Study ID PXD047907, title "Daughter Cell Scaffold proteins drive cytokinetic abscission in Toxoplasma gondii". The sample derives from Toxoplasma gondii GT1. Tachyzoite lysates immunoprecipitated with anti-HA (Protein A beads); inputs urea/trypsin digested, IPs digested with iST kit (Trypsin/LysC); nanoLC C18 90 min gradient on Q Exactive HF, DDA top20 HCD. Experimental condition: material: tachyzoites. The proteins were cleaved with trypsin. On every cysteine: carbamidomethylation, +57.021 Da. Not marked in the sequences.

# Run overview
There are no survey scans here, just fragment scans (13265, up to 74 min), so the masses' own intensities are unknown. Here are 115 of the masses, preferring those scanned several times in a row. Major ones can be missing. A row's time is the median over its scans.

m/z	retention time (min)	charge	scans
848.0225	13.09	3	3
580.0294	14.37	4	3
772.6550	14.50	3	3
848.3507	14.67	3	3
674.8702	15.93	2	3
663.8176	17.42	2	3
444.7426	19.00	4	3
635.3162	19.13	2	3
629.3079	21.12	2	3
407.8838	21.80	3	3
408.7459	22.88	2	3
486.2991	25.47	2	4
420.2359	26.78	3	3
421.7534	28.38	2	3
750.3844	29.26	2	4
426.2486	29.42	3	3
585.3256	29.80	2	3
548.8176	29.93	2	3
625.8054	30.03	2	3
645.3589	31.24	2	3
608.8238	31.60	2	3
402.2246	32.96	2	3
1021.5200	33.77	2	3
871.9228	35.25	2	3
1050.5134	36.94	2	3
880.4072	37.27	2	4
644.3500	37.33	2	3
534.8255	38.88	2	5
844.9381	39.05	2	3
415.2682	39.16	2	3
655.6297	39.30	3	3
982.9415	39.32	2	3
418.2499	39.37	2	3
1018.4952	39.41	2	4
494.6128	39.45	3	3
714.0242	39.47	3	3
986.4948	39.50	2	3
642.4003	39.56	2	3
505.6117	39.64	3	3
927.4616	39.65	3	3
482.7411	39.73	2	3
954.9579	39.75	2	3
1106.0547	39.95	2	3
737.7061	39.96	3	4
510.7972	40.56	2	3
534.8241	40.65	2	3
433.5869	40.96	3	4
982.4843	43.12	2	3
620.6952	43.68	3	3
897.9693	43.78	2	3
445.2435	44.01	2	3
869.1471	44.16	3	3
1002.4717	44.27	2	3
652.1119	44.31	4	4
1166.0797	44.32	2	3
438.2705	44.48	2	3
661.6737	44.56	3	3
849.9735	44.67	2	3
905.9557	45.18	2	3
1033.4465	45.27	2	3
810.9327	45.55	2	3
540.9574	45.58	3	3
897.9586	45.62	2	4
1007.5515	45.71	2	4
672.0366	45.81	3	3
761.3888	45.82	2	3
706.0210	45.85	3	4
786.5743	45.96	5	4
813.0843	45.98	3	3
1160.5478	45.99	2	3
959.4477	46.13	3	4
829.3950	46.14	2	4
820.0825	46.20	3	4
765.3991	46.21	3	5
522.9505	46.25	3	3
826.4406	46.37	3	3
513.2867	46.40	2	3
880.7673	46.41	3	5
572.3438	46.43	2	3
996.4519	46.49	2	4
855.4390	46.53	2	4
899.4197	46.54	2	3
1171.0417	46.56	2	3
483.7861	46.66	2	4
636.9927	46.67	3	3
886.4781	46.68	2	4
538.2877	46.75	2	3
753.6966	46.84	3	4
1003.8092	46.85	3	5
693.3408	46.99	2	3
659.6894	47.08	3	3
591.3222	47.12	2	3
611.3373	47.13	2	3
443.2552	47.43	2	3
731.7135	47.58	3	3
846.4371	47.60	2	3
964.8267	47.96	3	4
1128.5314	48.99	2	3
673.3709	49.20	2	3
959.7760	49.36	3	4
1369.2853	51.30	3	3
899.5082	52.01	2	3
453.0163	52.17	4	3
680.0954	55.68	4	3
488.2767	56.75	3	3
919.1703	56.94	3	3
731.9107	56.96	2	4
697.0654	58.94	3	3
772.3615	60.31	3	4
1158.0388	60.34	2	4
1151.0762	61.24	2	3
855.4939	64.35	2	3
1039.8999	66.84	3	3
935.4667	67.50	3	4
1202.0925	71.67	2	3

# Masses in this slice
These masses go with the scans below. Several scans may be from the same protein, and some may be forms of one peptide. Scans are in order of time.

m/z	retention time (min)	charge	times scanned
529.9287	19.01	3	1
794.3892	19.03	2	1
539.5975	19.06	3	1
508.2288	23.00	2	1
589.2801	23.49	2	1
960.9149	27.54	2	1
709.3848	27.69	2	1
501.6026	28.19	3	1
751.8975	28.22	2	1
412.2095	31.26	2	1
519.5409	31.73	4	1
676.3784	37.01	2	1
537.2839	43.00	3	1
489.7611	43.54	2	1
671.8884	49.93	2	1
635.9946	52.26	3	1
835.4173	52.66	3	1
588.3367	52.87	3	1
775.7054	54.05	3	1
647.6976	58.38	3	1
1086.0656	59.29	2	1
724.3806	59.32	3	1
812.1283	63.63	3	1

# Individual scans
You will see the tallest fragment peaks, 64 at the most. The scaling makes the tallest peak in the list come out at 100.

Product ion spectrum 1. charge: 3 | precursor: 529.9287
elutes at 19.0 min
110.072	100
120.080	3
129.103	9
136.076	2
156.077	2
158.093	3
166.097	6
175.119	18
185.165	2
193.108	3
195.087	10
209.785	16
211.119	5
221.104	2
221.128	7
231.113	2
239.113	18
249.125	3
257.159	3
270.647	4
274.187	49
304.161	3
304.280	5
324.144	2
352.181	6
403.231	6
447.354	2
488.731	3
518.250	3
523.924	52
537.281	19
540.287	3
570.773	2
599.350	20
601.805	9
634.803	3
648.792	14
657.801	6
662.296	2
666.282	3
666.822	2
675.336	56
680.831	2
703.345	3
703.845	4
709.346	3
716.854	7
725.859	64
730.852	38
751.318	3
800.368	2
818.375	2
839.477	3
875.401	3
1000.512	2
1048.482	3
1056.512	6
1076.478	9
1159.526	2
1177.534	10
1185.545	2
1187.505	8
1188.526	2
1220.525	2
Peak annotations: y_1+ +R at 175.119, y_2+ +V at 274.187, y_3+ +E at 403.231, y_5+ +PV at 599.350, y_9++ at 537.281, y_10++ +E at 601.805, y_11++ +F at 675.336, y_12++ +T at 725.859, b_2+ +HT at 239.113, b_10+ at 1185.545, b_11++ +E at 657.801, y_1-NH3+ at 158.093, y_2-NH3+ at 257.159, y_7-NH3+ at 839.477, y_9-NH3+ at 1056.512, y_11-NH3++ at 666.822, y_12-H2O++ at 716.854, b_2-H2O+ at 221.104, b_11-H2O++ at 648.792, a_2+ at 211.119, parent-H2O+++ at 523.924, int. TF-CO at 221.128, int. TF-H2O at 231.113, int. TF at 249.125, H immonium at 110.072, F immonium at 120.080
Putative peptide: HTFEGCTRPVEVR [0.99]
From: RNA recognition motif-containing protein (TGGT1_321500, A0A125YP61)
Probable second peptide in the scan: KIEEDTGDYHVER [z=3] - y_2+ at 304.161, y_4+ at 540.287, y_6+ at 818.375, y_7+ at 875.401, y_10+ at 1220.525

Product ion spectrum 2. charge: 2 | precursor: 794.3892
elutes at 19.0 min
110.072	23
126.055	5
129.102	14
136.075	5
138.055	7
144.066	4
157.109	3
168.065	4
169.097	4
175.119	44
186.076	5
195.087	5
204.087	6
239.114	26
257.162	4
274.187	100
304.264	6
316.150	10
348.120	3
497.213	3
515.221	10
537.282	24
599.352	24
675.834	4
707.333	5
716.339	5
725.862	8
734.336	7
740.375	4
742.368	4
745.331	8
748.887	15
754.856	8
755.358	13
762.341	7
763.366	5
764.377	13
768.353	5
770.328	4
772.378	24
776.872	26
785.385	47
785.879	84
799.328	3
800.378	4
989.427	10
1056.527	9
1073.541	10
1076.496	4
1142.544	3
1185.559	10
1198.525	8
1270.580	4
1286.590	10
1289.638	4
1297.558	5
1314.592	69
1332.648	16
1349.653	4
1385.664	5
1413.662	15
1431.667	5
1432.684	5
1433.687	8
The same neutral mass as scan 1, at another charge and at about the same time. Shared peaks include scan 1's b_2+, b_10+, y_1+, y_2+, y_5+, y_9++ and y_12++.
Peak annotations: y_1+ +R at 175.119, y_2+ +V at 274.187, y_5+ +PVE at 599.352, y_9++ at 537.282, y_11+ +FE at 1349.653, y_12++ +T at 725.862, b_2+ +HT at 239.114, b_4+ +FE at 515.221, b_8+ at 989.427, b_10+ +PV at 1185.559, b_11+ +E at 1314.592, b_12+ +V at 1413.662, b_12++ at 707.333, y_1-H2O+ at 157.109, y_2-NH3+ at 257.162, y_9-NH3+ at 1056.527, y_11-NH3+ at 1332.648, y_12-NH3+ at 1433.687, b_4-H2O+ at 497.213, b_11-NH3+ at 1297.558, a_11+ at 1286.590, a_12+ at 1385.664, parent-H2O++ at 785.385, parent-NH3++ at 785.879, H immonium at 110.072
Putative peptide: HTFEGCTRPVEVR [0.99]
From: RNA recognition motif-containing protein (TGGT1_321500, A0A125YP61)

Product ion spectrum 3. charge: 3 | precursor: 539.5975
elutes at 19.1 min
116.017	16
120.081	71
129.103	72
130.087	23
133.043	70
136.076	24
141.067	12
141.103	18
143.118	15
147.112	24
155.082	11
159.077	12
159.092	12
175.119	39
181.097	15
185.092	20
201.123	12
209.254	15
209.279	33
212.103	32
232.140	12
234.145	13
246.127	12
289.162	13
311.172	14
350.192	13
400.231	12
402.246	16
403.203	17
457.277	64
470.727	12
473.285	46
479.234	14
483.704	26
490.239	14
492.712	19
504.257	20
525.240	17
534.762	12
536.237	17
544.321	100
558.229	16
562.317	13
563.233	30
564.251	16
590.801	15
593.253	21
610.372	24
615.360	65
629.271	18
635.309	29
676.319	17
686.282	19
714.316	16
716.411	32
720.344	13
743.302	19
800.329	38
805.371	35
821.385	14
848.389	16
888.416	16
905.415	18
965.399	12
Peak annotations: y_1+ +R at 175.119, y_2+ +N at 289.162, y_3+ +L at 402.246, y_4+ +A at 473.285, y_5+ +A at 544.321, y_6+ +A at 615.360, y_7+ +T at 716.411, b_5+ at 558.229, b_6+ +A at 629.271, b_7+ +G at 686.282, b_8+ +G at 743.302, b_9+ +G at 800.329, y_7-NH3++ at 350.192, y_8-H2O++ at 400.231, b_11-H2O++ at 492.712
Putative peptide: DDRGNAGGGTTAAALNR [0.99]
From: SWIRM domain-containing protein (TGGT1_286920, S7UP96)

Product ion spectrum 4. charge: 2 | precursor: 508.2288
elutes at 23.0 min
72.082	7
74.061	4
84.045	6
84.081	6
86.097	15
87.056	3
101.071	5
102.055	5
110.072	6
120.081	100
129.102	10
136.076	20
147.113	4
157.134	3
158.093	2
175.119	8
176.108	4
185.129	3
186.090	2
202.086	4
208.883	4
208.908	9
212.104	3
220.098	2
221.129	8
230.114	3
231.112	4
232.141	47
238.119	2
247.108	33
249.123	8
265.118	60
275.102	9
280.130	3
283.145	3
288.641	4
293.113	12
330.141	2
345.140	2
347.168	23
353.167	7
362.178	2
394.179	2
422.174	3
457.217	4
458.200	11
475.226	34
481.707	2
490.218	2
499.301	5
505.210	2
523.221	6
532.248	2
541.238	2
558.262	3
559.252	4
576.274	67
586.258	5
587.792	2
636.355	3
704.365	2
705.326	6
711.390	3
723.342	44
Peak annotations: y_1+ +R at 175.119, y_2+ +G at 232.141, y_3+ +D at 347.168, y_4+ +Q at 475.226, y_4++ at 238.119, y_5+ +T at 576.274, y_5++ at 288.641, y_6+ +F at 723.342, y_6++ at 362.178, b_2+ +EY at 293.113, y_1-NH3+ at 158.093, y_3-NH3+ at 330.141, y_4-H2O+ at 457.217, y_4-NH3+ at 458.200, y_5-H2O+ at 558.262, y_5-NH3+ at 559.252, y_5-NH3++ at 280.130, y_6-H2O+ at 705.326, y_6-H2O++ at 353.167, b_2-H2O+ at 275.102, b_3-H2O+ at 422.174, b_4-H2O+ at 523.221, a_1+ at 102.055, a_2+ at 265.118, int. TQ-H2O at 212.104, int. FT-CO at 221.129, int. TQ at 230.114, int. FT-H2O at 231.112, int. FT at 249.123, int. TQD at 345.140, T immonium at 74.061, E-H2O immonium at 84.045, Q immonium at 101.071, F immonium at 120.081, Y immonium at 136.076
Putative peptide: EYFTQDGR [0.99]
From: RNA recognition motif-containing protein (TGGT1_321500, A0A125YP61)

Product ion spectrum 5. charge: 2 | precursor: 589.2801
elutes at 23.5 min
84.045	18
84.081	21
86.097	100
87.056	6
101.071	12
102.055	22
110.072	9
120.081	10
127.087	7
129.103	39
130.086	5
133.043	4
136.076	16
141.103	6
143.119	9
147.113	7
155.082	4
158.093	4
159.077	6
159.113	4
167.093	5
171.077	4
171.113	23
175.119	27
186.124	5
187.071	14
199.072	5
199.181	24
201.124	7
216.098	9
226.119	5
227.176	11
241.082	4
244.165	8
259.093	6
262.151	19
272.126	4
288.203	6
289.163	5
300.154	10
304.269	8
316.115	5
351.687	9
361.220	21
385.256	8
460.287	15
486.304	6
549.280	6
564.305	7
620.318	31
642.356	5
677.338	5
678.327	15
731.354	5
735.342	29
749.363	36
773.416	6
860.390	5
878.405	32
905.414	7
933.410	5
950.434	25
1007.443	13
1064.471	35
Peak annotations: y_1+ +R at 175.119, y_2+ +S at 262.151, y_3+ +V at 361.220, y_4+ +V at 460.287, y_5+ +C at 620.318, y_6+ +E at 749.363, y_7+ +E at 878.405, y_8+ +E at 1007.443, y_9+ +G at 1064.471, b_2+ +LG at 171.113, b_3+ +E at 300.154, y_1-NH3+ at 158.093, y_6-H2O+ at 731.354, y_7-H2O+ at 860.390, a_2+ at 143.119, int. GE-CO at 159.077, int. GE at 187.071, int. EE-H2O at 241.082, int. EE at 259.093, int. GEE at 316.115, E-H2O immonium at 84.045, L/I immonium at 86.097, E immonium at 102.055, C(cam) immonium at 133.043
Putative peptide: LGEEECVVSR [0.99]
From: ABC transporter, ATP-binding domain-containing protein (TGGT1_305770, S7VWE0)

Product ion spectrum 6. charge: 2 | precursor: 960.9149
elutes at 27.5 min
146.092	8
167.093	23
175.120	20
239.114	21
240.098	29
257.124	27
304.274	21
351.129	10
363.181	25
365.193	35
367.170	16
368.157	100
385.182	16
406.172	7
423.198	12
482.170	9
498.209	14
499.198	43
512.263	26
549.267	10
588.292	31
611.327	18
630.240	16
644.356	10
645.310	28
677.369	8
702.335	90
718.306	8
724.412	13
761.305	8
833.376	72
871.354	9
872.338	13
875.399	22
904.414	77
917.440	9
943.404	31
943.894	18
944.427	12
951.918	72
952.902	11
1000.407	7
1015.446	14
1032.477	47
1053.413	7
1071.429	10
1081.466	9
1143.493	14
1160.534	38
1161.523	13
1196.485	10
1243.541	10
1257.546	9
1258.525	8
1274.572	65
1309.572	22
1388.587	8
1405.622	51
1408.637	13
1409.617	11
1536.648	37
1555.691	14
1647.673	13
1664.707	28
Peak annotations: y_1+ +R at 175.120, y_3+ +GM at 363.181, y_5+ +PQ at 588.292, y_6+ +G at 645.310, y_7+ +G at 702.335, y_8+ +M at 833.376, y_9+ +A at 904.414, y_10+ +Q at 1032.477, y_11+ +Q at 1160.534, y_12+ +N at 1274.572, y_13+ +M at 1405.622, y_14+ +M at 1536.648, y_15+ +Q at 1664.707, b_2+ +QQ at 257.124, b_3+ +Q at 385.182, b_6+ +MMN at 761.305, y_10-NH3+ at 1015.446, y_11-NH3+ at 1143.493, y_12-NH3+ at 1257.546, y_13-NH3+ at 1388.587, y_15-NH3+ at 1647.673, b_2-H2O+ at 239.114, b_2-NH3+ at 240.098, b_3-H2O+ at 367.170, b_3-NH3+ at 368.157, b_4-H2O+ at 498.209, b_4-NH3+ at 499.198, b_5-NH3+ at 630.240, b_7-H2O+ at 871.354, b_7-NH3+ at 872.338, b_8-NH3+ at 1000.407, b_9-NH3+ at 1071.429, b_11-H2O+ at 1258.525, parent-H2O++ at 951.918
Putative peptide: QQQMMNQQAMGGPQGMR [0.99]
From: RNA recognition motif-containing protein (TGGT1_321500, A0A125YP61)

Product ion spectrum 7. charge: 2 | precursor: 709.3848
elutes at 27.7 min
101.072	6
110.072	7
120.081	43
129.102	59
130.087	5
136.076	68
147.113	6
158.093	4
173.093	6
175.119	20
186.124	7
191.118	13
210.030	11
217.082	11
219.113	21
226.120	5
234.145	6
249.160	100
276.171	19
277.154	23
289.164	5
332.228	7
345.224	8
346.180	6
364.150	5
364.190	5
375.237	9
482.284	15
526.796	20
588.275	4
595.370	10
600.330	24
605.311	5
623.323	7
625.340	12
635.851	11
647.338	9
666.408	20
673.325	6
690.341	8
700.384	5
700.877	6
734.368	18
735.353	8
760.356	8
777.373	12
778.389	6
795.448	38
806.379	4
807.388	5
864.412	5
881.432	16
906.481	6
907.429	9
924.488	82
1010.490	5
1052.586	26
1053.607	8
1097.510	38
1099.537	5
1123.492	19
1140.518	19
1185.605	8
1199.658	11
Peak annotations: y_1+ +R at 175.119, y_3+ +AV at 345.224, y_4+ +H at 482.284, y_5+ +L at 595.370, y_6+ +A at 666.408, y_7+ +E at 795.448, y_8+ +E at 924.488, y_9+ +K at 1052.586, y_9++ at 526.796, y_10+ +F at 1199.658, y_10++ at 600.330, y_11++ +A at 635.851, b_2+ +FA at 219.113, b_5+ +FKE at 623.323, y_1-NH3+ at 158.093, y_8-H2O+ at 906.481, b_5-H2O+ at 605.311, b_7-NH3+ at 806.379, a_2+ at 191.118, parent-H2O++ at 700.384, parent-NH3++ at 700.877, int. FK at 276.171, H immonium at 110.072, F immonium at 120.081
Putative peptide: FAFKEEALHAVR [0.99]
From: RNA recognition motif-containing protein (TGGT1_321500, A0A125YP61)

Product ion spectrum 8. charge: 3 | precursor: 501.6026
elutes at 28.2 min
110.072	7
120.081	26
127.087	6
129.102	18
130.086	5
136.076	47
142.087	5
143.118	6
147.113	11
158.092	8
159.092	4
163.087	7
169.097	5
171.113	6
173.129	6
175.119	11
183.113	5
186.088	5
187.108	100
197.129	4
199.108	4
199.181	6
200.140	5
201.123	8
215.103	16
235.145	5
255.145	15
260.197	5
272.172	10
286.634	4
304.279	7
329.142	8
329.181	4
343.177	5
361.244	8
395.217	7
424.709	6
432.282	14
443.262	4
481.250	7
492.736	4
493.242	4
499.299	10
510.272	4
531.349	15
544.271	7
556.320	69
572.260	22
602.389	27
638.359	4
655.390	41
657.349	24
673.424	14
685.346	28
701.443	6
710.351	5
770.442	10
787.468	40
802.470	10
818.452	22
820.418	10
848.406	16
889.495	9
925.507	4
Peak annotations: y_1+ +R at 175.119, y_2+ +P at 272.172, y_4+ +NL at 499.299, y_5+ +G at 556.320, y_6+ +V at 655.390, y_7+ +Y at 818.452, b_5+ at 572.260, b_5++ at 286.634, b_6+ +I at 685.346, b_6++ at 343.177, b_7+ +Y at 848.406, b_7++ at 424.709, y_1-NH3+ at 158.092, y_2-NH3+ at 255.145, y_6-NH3+ at 638.359, a_6+ at 657.349, a_7+ at 820.418, Y immonium at 136.076
Putative peptide: GRPTCIYVGNLPR [0.99]
From: RNA recognition motif-containing protein (TGGT1_209850, S7UJA3)
Probable second peptide in the scan: DVNAAVATIK [z=2] - y_1+ at 147.113, b_2+ at 215.103, y_2+ at 260.197, y_3+ at 361.244, y_4+ at 432.282, y_5+ at 531.349, y_6+ at 602.389, y_7+ at 673.424, y_8+ at 787.468

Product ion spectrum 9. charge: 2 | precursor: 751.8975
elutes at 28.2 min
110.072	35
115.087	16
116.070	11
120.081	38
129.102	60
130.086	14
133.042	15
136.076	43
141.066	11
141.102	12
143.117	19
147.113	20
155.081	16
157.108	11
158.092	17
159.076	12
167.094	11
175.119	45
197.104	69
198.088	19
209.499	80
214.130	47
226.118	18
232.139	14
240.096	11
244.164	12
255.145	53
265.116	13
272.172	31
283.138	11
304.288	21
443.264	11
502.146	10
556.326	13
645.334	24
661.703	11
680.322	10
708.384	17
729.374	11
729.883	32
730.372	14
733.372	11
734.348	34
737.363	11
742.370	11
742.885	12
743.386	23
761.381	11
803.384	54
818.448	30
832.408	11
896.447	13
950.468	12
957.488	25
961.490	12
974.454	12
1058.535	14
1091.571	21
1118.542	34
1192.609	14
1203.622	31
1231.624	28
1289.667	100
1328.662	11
The same neutral mass as scan 8, in a different charge state and at about the same time. Recurring here: scan 8's y_1+, y_2+, y_5+ and y_7+.
Peak annotations: y_1+ +R at 175.119, y_2+ +P at 272.172, y_5+ +GNL at 556.326, y_7+ +YV at 818.448, y_9+ +CI at 1091.571, y_10+ +T at 1192.609, y_11+ +P at 1289.667, y_11++ at 645.334, b_2+ +GR at 214.130, b_10+ at 1118.542, b_11+ +L at 1231.624, b_12+ +P at 1328.662, y_1-H2O+ at 157.108, y_1-NH3+ at 158.092, y_2-NH3+ at 255.145, b_2-NH3+ at 197.104, a_11+ at 1203.622, parent-H2O++ at 742.885, parent-NH3++ at 743.386, C(cam) immonium at 133.042, Y immonium at 136.076
Putative peptide: GRPTCIYVGNLPR [0.99]
From: RNA recognition motif-containing protein (TGGT1_209850, S7UJA3)

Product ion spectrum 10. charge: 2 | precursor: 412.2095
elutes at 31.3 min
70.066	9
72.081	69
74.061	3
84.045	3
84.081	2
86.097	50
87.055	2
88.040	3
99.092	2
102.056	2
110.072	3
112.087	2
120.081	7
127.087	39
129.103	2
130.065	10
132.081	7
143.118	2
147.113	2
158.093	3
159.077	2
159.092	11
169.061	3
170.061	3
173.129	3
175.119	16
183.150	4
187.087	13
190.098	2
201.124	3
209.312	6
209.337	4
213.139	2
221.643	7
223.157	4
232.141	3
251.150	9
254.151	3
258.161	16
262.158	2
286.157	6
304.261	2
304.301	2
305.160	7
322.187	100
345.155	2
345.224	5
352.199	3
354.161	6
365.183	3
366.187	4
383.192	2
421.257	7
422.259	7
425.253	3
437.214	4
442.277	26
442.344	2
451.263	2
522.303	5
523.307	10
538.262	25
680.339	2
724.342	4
Peak annotations: none made
Putative peptide: not identified
Some peaks fit a peptide that may have been co-isolated: HLTVNDLPLGR [z=3] - y_1+ at 175.119, y_2+ at 232.141, b_2+ at 251.150, y_3+ at 345.224, b_3+ at 352.199, y_4+ at 442.277, b_4+ at 451.263, b_6+ at 680.339

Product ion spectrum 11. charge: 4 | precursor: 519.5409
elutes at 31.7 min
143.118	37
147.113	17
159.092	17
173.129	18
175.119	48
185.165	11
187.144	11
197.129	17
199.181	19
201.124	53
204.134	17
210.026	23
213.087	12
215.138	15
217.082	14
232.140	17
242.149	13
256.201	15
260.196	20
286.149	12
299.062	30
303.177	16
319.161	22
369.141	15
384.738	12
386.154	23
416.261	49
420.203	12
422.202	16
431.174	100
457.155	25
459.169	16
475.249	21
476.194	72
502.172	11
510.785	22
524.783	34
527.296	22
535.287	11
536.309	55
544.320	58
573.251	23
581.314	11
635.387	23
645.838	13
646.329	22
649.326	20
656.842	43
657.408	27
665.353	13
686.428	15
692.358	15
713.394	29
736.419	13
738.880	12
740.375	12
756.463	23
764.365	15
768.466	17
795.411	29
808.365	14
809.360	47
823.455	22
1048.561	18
Peak annotations: y_1+ +R at 175.119, y_2+ +Q at 303.177, y_3+ +L at 416.261, y_4+ +Q at 544.320, y_5+ +L at 657.408, b_9++ at 475.249, b_10+ +V at 1048.561, b_10++ at 524.783, b_11++ +I at 581.314, b_12++ +E at 645.838, y_2-NH3+ at 286.149, y_4-NH3+ at 527.296
Putative peptide: AKDALQHNAVIEQLQLQR [0.99]
From: Rhodanese domain-containing protein (TGGT1_230400, S7WIM8)

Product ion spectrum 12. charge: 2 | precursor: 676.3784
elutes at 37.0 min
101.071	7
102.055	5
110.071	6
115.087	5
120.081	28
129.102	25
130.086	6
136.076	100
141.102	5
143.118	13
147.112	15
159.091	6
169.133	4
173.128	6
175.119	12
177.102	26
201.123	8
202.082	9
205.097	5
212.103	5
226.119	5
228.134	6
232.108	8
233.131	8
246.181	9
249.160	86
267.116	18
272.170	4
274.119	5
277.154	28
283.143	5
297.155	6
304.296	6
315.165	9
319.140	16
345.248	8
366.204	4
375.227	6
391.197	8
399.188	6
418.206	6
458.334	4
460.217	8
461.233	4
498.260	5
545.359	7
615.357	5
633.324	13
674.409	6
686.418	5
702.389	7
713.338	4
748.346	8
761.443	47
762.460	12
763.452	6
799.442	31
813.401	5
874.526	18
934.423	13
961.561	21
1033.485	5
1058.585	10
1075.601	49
Peak annotations: y_1+ +K at 147.112, y_2+ +V at 246.181, y_3+ +V at 345.248, y_4+ +I at 458.334, y_5+ +S at 545.359, y_6+ +E at 674.409, y_7+ +S at 761.443, y_8+ +L at 874.526, y_9+ +S at 961.561, y_10+ +N at 1075.601, b_2+ +YL at 277.154, b_3+ +N at 391.197, y_1-H2O+ at 129.102, y_1-NH3+ at 130.086, b_4-H2O+ at 460.217, a_2+ at 249.160, int. SL-CO at 173.128, int. SL at 201.123, int. NS at 202.082, int. LN at 228.134, int. LNS-H2O at 297.155, int. LNS at 315.165, E immonium at 102.055, Y immonium at 136.076
Putative peptide: YLNSLSESIVVK [0.99]
From: DNA sliding clamp PCNA (TGGT1_320110, A0A125YZR7)

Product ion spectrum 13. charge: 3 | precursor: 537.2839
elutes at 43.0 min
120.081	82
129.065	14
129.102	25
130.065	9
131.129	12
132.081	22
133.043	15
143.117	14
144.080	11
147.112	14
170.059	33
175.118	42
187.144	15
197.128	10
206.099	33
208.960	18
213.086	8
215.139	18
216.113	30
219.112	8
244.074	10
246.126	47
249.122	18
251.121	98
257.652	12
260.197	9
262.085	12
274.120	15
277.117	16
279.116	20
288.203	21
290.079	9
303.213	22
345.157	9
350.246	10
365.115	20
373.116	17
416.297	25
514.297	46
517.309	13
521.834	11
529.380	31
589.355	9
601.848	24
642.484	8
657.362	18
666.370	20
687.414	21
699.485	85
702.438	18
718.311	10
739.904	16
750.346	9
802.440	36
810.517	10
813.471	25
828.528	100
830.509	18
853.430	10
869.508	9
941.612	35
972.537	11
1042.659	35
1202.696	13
Peak annotations: y_1+ +R at 175.118, y_2+ +K at 303.213, y_3+ +L at 416.297, y_4+ +L at 529.380, y_6+ +GL at 699.485, y_6++ at 350.246, y_7+ +E at 828.528, y_8+ +I at 941.612, y_9+ +T at 1042.659, y_9++ at 521.834, y_10+ +C at 1202.696, y_10++ at 601.848, y_11++ +E at 666.370, y_12++ +F at 739.904, b_2+ +MF at 279.116, y_7-H2O+ at 810.517, y_11-H2O++ at 657.362, a_2+ at 251.121, int. TI-CO at 187.144, int. TI-H2O at 197.128, int. TI at 215.139, int. CT-H2O at 244.074, int. FE-CO at 249.122, int. CT at 262.085, int. FE at 277.117, int. EC at 290.079, F immonium at 120.081, C(cam) immonium at 133.043
Putative peptide: MFECTIEGLLLKR [0.99]
From: DNA sliding clamp PCNA (TGGT1_320110, A0A125YZR7)

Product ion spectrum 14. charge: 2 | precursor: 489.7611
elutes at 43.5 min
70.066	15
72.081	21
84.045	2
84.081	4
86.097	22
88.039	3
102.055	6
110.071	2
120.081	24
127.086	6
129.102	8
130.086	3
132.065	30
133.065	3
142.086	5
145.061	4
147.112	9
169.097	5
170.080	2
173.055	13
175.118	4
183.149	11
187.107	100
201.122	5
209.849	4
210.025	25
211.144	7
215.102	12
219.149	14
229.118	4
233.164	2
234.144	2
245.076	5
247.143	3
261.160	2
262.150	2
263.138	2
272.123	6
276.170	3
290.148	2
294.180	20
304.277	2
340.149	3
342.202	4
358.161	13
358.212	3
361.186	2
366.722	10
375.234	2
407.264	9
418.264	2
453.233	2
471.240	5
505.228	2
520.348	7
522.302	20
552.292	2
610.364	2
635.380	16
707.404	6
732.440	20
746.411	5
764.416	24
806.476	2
Peak annotations: y_1+ +K at 147.112, y_2+ +F at 294.180, y_3+ +L at 407.264, y_4+ +I at 520.348, y_5+ +D at 635.380, y_6+ +E at 764.416, b_2+ +DV at 215.102, y_1-H2O+ at 129.102, y_1-NH3+ at 130.086, y_2-H2O+ at 276.170, y_6-H2O+ at 746.411, a_1+ at 88.039, a_2+ at 187.107, int. VE-CO at 201.122, int. VE at 229.118, int. LF-CO at 233.164, int. ED at 245.076, int. LF at 261.160, int. EDI-H2O at 340.149, int. DIL at 342.202, int. EDI at 358.161, V immonium at 72.081, E-H2O immonium at 84.045, K-NH3 immonium at 84.081, L/I immonium at 86.097, E immonium at 102.055, F immonium at 120.081
Putative peptide: DVEDILFK [0.99]
From: RNA recognition motif-containing protein (TGGT1_209850, S7UJA3)

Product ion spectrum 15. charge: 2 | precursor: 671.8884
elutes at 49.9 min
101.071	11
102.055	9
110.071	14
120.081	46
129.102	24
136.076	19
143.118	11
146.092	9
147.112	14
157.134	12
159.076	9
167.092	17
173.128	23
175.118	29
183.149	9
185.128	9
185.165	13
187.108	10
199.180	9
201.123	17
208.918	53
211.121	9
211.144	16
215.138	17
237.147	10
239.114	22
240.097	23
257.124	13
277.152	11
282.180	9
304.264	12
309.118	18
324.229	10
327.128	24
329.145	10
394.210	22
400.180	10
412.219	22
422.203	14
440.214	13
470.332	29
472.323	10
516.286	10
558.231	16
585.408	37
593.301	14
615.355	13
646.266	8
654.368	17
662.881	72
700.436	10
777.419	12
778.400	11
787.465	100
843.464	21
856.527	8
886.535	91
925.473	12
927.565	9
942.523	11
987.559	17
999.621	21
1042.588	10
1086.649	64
Peak annotations: y_1+ +R at 175.118, y_4+ +LAL at 472.323, y_5+ +L at 585.408, y_6+ +D at 700.436, y_7+ +S at 787.465, y_8+ +V at 886.535, y_9+ +I at 999.621, y_10+ +S at 1086.649, b_2+ +QQ at 257.124, b_2-H2O+ at 239.114, b_2-NH3+ at 240.097, b_3-NH3+ at 327.128, b_4-NH3+ at 440.214, a_1+ at 101.071, parent-H2O++ at 662.881, int. LA-CO at 157.134, int. SI-CO at 173.128, int. LA at 185.128, int. VS at 187.108, int. SI at 201.123
Putative peptide: QQSIVSDLLALR [0.99]
From: Apoptosis antagonizing transcription factor (TGGT1_312618, S7USN3)

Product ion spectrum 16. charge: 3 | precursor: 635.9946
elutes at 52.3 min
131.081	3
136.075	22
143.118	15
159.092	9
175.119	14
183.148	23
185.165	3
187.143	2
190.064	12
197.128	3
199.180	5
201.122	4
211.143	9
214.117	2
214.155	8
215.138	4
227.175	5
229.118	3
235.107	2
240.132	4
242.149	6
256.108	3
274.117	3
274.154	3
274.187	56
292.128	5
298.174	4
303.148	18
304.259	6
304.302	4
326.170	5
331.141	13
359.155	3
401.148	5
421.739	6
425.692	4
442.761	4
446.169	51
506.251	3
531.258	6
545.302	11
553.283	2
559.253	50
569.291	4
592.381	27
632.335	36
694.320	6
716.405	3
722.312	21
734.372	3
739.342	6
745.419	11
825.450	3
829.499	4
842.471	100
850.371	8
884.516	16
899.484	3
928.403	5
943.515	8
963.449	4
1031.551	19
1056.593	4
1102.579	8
Peak annotations: none made
Putative peptide: none found

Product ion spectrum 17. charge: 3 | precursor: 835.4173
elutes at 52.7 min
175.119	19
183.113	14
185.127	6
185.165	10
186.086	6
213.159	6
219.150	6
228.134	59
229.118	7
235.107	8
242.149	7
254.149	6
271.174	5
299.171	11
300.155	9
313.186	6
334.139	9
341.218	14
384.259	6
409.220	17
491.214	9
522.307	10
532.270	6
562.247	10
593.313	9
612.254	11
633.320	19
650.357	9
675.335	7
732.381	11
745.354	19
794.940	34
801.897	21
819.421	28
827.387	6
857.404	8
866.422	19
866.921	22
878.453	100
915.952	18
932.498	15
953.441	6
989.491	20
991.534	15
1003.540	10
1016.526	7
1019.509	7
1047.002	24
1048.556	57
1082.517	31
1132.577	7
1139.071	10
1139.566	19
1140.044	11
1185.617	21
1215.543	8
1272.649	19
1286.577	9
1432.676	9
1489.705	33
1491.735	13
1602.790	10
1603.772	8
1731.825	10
Peak annotations: y_1+ +R at 175.119, y_3+ +SF at 409.220, y_4+ +I at 522.307, y_5+ +Q at 650.357, y_7+ +PM at 878.453, y_8+ +L at 991.534, y_9+ +G at 1048.556, y_10+ +H at 1185.617, y_10++ at 593.313, y_11+ +S at 1272.649, y_12+ +C at 1432.676, y_13+ +G at 1489.705, y_13++ at 745.354, y_14+ +I at 1602.790, y_14++ at 801.897, y_15+ +E at 1731.825, y_15++ at 866.422, y_16++ +V at 915.952, y_17++ +F at 989.491, y_18++ +D at 1047.002, y_19++ +A at 1082.517, y_20++ +L at 1139.071, b_3+ +GAV at 228.134, b_4+ +L at 341.218, y_15-H2O++ at 857.404, int. LA at 185.127, int. VL-CO at 185.165, int. VL at 213.159, int. VE at 229.118, int. SF at 235.107, int. QI at 242.149, int. LAD at 300.155, int. ADF at 334.139, int. DFVE at 491.214, y_15++ isotope at 866.921, y_20++ isotope at 1139.566
Putative peptide: GAVLADFVEIGCSHGLPMQISFR [0.99]
From: DNA sliding clamp PCNA (TGGT1_320110, A0A125YZR7)

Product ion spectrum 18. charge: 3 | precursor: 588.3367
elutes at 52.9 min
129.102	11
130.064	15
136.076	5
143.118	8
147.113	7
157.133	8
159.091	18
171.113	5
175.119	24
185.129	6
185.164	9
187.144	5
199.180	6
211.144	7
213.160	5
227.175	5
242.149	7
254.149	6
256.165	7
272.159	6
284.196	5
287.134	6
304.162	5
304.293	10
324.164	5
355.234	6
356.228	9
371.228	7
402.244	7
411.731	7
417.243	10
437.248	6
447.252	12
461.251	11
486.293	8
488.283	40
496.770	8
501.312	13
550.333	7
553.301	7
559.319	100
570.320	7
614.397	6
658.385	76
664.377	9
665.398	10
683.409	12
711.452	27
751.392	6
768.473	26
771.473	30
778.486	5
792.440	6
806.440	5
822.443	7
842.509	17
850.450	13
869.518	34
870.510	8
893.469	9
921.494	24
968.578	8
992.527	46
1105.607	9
Peak annotations: y_1+ +R at 175.119, y_2+ +E at 304.162, y_3+ +I at 417.243, y_4+ +A at 488.283, y_5+ +A at 559.319, y_6+ +V at 658.385, y_7+ +L at 771.473, y_8+ +A at 842.509, b_3+ +VSH at 324.164, b_4+ +L at 437.248, b_5+ +L at 550.333, b_7+ +GG at 664.377, b_8+ +W at 850.450, b_9+ +A at 921.494, b_9++ at 461.251, b_10+ +A at 992.527, b_10++ at 496.770, b_11+ +L at 1105.607, b_11++ at 553.301, y_2-NH3+ at 287.134, y_11-NH3++ at 570.320, int. LG-CO at 143.118, int. AL-CO at 157.133, int. LG at 171.113, int. AL at 185.129, int. LV-CO at 185.164, int. LL-CO at 199.180, int. LV at 213.160, int. LL at 227.175, int. VAA at 242.149, int. AAL at 256.165, int. LLG at 284.196, int. AALV at 355.234, W immonium at 159.091
Putative peptide: VSHLLGGWAALVAAIER [0.99]
From: Rhodanese domain-containing protein (TGGT1_230400, S7WIM8)

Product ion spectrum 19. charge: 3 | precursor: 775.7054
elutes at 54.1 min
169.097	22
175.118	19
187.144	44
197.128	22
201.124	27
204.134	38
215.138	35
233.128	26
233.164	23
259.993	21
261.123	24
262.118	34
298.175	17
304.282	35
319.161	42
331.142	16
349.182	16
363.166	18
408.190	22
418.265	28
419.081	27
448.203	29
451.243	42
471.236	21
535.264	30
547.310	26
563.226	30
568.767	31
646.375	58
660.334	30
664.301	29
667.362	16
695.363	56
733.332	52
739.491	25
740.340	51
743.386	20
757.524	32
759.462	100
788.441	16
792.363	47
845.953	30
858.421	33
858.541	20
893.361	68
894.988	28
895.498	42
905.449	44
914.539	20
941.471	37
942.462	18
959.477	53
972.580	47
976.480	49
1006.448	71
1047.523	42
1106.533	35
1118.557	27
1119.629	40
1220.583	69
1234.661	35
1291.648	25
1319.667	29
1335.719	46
Peak annotations: y_1+ +R at 175.118, y_3+ +SS at 349.182, y_4+ +W at 535.264, y_5+ +E at 664.301, y_6+ +Q at 792.363, y_7+ +L at 905.449, y_8+ +A at 976.480, y_9+ +A at 1047.523, y_10+ +A at 1118.557, y_23++ at 1106.533, b_2+ +LS at 201.124
Putative peptide: LSDGSSAAAFTAGAAAALQEWSSR [0.90]
From: Rhodanese domain-containing protein (TGGT1_230400, S7WIM8)

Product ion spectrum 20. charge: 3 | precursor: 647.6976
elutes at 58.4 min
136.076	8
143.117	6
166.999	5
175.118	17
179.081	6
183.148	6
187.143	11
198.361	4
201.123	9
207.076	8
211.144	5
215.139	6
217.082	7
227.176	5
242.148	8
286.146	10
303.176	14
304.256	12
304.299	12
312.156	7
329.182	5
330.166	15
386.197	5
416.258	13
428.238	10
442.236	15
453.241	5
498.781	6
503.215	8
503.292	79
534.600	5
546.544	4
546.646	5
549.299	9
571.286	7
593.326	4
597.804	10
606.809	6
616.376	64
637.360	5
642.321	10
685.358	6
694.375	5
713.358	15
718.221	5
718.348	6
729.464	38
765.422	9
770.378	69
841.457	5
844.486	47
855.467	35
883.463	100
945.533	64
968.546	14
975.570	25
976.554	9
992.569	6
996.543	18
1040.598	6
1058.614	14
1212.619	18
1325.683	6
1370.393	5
Peak annotations: y_1+ +R at 175.118, y_2+ +Q at 303.176, y_3+ +L at 416.258, y_4+ +S at 503.292, y_5+ +L at 616.376, y_6+ +L at 729.464, y_7+ +D at 844.486, y_8+ +T at 945.533, y_9+ +L at 1058.614, b_4+ at 442.236, b_5+ +E at 571.286, b_5++ at 286.146, b_6+ +A at 642.321, b_7+ +A at 713.358, b_8+ +G at 770.378, b_9+ +L at 883.463, b_10+ +L at 996.543, b_10++ at 498.781, b_11++ +T at 549.299, b_12+ +D at 1212.619, b_12++ at 606.809, b_13+ +L at 1325.683, y_9-H2O+ at 1040.598, b_12-H2O++ at 597.804, a_2+ at 143.117, a_7+ at 685.358, a_9+ at 855.467, a_10+ at 968.546, int. LT-CO at 187.143, int. LS at 201.123, int. LT at 215.139, int. TD at 217.082, int. LL at 227.176, int. LQ at 242.148, int. LTD-H2O at 312.156, int. SLQ at 329.182, int. LTD at 330.166
Putative peptide: GLRDEAAGLLTDLLSLQR [0.99]
From: Apoptosis antagonizing transcription factor (TGGT1_312618, S7USN3)

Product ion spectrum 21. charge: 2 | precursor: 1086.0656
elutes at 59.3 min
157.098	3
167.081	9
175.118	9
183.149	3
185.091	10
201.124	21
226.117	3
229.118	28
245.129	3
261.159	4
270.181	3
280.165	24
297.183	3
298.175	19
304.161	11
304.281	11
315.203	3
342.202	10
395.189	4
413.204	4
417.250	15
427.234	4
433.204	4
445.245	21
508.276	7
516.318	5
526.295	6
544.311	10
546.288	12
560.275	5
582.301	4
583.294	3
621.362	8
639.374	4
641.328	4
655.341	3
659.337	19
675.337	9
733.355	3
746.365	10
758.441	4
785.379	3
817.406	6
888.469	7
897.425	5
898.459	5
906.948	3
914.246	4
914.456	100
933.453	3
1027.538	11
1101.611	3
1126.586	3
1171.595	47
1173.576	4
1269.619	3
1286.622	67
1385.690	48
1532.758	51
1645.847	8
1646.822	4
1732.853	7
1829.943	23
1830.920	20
Peak annotations: y_1+ +R at 175.118, y_2+ +E at 304.161, y_3+ +E at 433.204, y_4+ +L at 546.288, y_5+ +E at 675.337, y_6+ +A at 746.365, y_7+ +A at 817.406, y_8+ +P at 914.456, y_9+ +L at 1027.538, y_11+ +SG at 1171.595, y_12+ +D at 1286.622, y_13+ +V at 1385.690, y_14+ +F at 1532.758, y_15+ +L at 1645.847, y_17+ +PS at 1829.943, b_2+ +DL at 229.118, b_3+ +L at 342.202, b_6+ +PSL at 639.374, y_8-NH3+ at 897.425, y_17-NH3++ at 906.948, b_5-H2O+ at 508.276, b_6-H2O+ at 621.362, b_11-H2O+ at 1126.586, a_2+ at 201.124, int. PS-CO at 157.098, int. PS-H2O at 167.081, int. PS at 185.091, int. LF at 261.159, int. LPS-H2O at 280.165, int. LPS at 298.175, int. PSLF at 445.245, int. PSLFV at 544.311, int. PSLFVD at 659.337
Putative peptide: DLLPSLFVDSGLPAAELEER [0.99]
From: SWIRM domain-containing protein (TGGT1_286920, S7UP96)

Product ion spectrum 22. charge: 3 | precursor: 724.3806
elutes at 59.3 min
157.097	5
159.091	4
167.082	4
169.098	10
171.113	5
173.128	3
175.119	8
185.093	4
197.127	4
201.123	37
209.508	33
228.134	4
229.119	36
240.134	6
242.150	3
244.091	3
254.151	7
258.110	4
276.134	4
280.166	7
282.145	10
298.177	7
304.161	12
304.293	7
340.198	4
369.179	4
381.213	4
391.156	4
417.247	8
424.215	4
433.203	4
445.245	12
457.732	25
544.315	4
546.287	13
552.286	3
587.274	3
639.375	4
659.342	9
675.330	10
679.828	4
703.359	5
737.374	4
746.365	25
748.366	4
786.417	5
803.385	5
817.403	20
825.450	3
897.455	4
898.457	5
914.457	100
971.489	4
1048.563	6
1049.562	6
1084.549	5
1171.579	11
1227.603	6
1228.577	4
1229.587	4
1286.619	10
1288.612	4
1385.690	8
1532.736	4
The same neutral mass as scan 21, at another charge and at about the same time. Shared peaks include that scan's y_3+, y_4+, y_5+, y_6+, y_7+, y_8+, y_12+ and y_13+.
Peak annotations: y_1+ +R at 175.119, y_2+ +E at 304.161, y_3+ +E at 433.203, y_4+ +L at 546.287, y_5+ +E at 675.330, y_6+ +A at 746.365, y_7+ +A at 817.403, y_8+ +P at 914.457, y_8++ at 457.732, y_12+ at 1286.619, y_13+ +V at 1385.690, b_2+ +DL at 229.119, b_6+ at 639.375, a_2+ at 201.123, int. PS-CO at 157.097, int. PS-H2O at 167.082, int. PA at 169.098, int. GL at 171.113, int. PS at 185.093, int. PAA at 240.134, int. LPS-H2O at 280.166, int. LPS at 298.177, int. PAAE at 369.179, int. PSLF at 445.245, int. PSLFV at 544.315, int. PSLFVD at 659.342
Putative peptide: DLLPSLFVDSGLPAAELEER [0.99]
From: SWIRM domain-containing protein (TGGT1_286920, S7UP96)

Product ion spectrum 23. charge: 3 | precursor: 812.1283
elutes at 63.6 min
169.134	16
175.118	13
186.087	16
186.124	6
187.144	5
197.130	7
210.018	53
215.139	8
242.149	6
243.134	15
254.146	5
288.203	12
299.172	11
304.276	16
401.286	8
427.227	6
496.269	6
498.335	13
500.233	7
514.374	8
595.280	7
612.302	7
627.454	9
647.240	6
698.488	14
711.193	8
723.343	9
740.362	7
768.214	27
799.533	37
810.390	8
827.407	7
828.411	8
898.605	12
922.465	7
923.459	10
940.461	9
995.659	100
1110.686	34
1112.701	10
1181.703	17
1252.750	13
Peak annotations: y_1+ +R at 175.118, y_2+ +L at 288.203, y_3+ +L at 401.286, y_4+ +L at 514.374, y_5+ +L at 627.454, y_6+ +A at 698.488, y_7+ +T at 799.533, y_8+ +V at 898.605, y_9+ +P at 995.659, y_9++ at 498.335, y_10+ +D at 1110.686, y_11+ +A at 1181.703, y_12+ +A at 1252.750, b_2+ +GQ at 186.087, b_3+ +L at 299.172, b_4+ +Q at 427.227, b_6+ +NA at 612.302, b_7+ +Q at 740.362, b_8+ +S at 827.407, b_6-NH3+ at 595.280, b_7-NH3+ at 723.343, b_9-H2O+ at 922.465, b_9-NH3+ at 923.459, int. PV-CO at 169.134, int. PV at 197.130, int. LE-CO at 215.139, int. QL at 242.149, int. LE at 243.134
Putative peptide: GQLQNAQSILEAADPVTALLLLR [0.99]
From: Ankyrin repeat-containing protein (TGGT1_255510, S7WI90)

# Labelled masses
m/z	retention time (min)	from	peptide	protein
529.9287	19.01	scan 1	HTFEGCTRPVEVR	RNA recognition motif-containing protein (A0A125YP61)
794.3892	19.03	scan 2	HTFEGCTRPVEVR	RNA recognition motif-containing protein (A0A125YP61)
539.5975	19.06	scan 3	DDRGNAGGGTTAAALNR	SWIRM domain-containing protein (S7UP96)
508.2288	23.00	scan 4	EYFTQDGR	RNA recognition motif-containing protein (A0A125YP61)
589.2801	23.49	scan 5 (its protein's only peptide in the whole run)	LGEEECVVSR	ABC transporter, ATP-binding domain-containing protein (S7VWE0) (rests on one peptide)
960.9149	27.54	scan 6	QQQMMNQQAMGGPQGMR	RNA recognition motif-containing protein (A0A125YP61)
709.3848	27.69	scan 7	FAFKEEALHAVR	RNA recognition motif-containing protein (A0A125YP61)
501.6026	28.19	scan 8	GRPTCIYVGNLPR	RNA recognition motif-containing protein (S7UJA3)
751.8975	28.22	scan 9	GRPTCIYVGNLPR	RNA recognition motif-containing protein (S7UJA3)
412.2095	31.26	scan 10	no label	-
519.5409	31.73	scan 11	AKDALQHNAVIEQLQLQR	Rhodanese domain-containing protein (S7WIM8)
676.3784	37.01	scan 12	YLNSLSESIVVK	DNA sliding clamp PCNA (A0A125YZR7)
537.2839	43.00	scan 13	MFECTIEGLLLKR	DNA sliding clamp PCNA (A0A125YZR7)
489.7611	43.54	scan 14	DVEDILFK	RNA recognition motif-containing protein (S7UJA3)
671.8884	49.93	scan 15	QQSIVSDLLALR	Apoptosis antagonizing transcription factor (S7USN3)
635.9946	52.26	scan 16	no label	-
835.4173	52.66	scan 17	GAVLADFVEIGCSHGLPMQISFR	DNA sliding clamp PCNA (A0A125YZR7)
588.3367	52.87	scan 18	VSHLLGGWAALVAAIER	Rhodanese domain-containing protein (S7WIM8)
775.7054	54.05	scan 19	LSDGSSAAAFTAGAAAALQEWSSR	Rhodanese domain-containing protein (S7WIM8)
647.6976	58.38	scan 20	GLRDEAAGLLTDLLSLQR	Apoptosis antagonizing transcription factor (S7USN3)
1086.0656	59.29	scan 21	DLLPSLFVDSGLPAAELEER	SWIRM domain-containing protein (S7UP96)
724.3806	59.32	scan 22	DLLPSLFVDSGLPAAELEER	SWIRM domain-containing protein (S7UP96)
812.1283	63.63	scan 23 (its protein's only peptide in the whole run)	GQLQNAQSILEAADPVTALLLLR	Ankyrin repeat-containing protein (S7WI90) (rests on one peptide)

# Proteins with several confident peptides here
- Scans 1, 2, 4, 6 and 7: 4 peptides of RNA recognition motif-containing protein (TGGT1_321500, A0A125YP61). These scans cover residues 185-196, 202-214, 223-239 and 287-294 of its 475 residues.
- Scans 3, 21 and 22: 2 peptides of SWIRM domain-containing protein (TGGT1_286920, S7UP96). These scans cover residues 141-157 and 286-305 of its 780 residues.
- Scans 8, 9 and 14: 2 peptides of RNA recognition motif-containing protein (TGGT1_209850, S7UJA3). These scans cover residues 220-232 and 238-245 of its 1412 residues.
- Scans 11, 18 and 19: 3 peptides of Rhodanese domain-containing protein (TGGT1_230400, S7WIM8). These scans cover residues 1471-1487, 1506-1529 and 2116-2133 of its 2233 residues.
- Scans 12, 13 and 17: 3 peptides of DNA sliding clamp PCNA (TGGT1_320110, A0A125YZR7). These scans cover residues 1-13, 158-169 and 216-238 of its 287 residues.
- Scans 15 and 20: 2 peptides of Apoptosis antagonizing transcription factor (TGGT1_312618, S7USN3). These scans cover residues 143-154 and 202-219 of its 536 residues.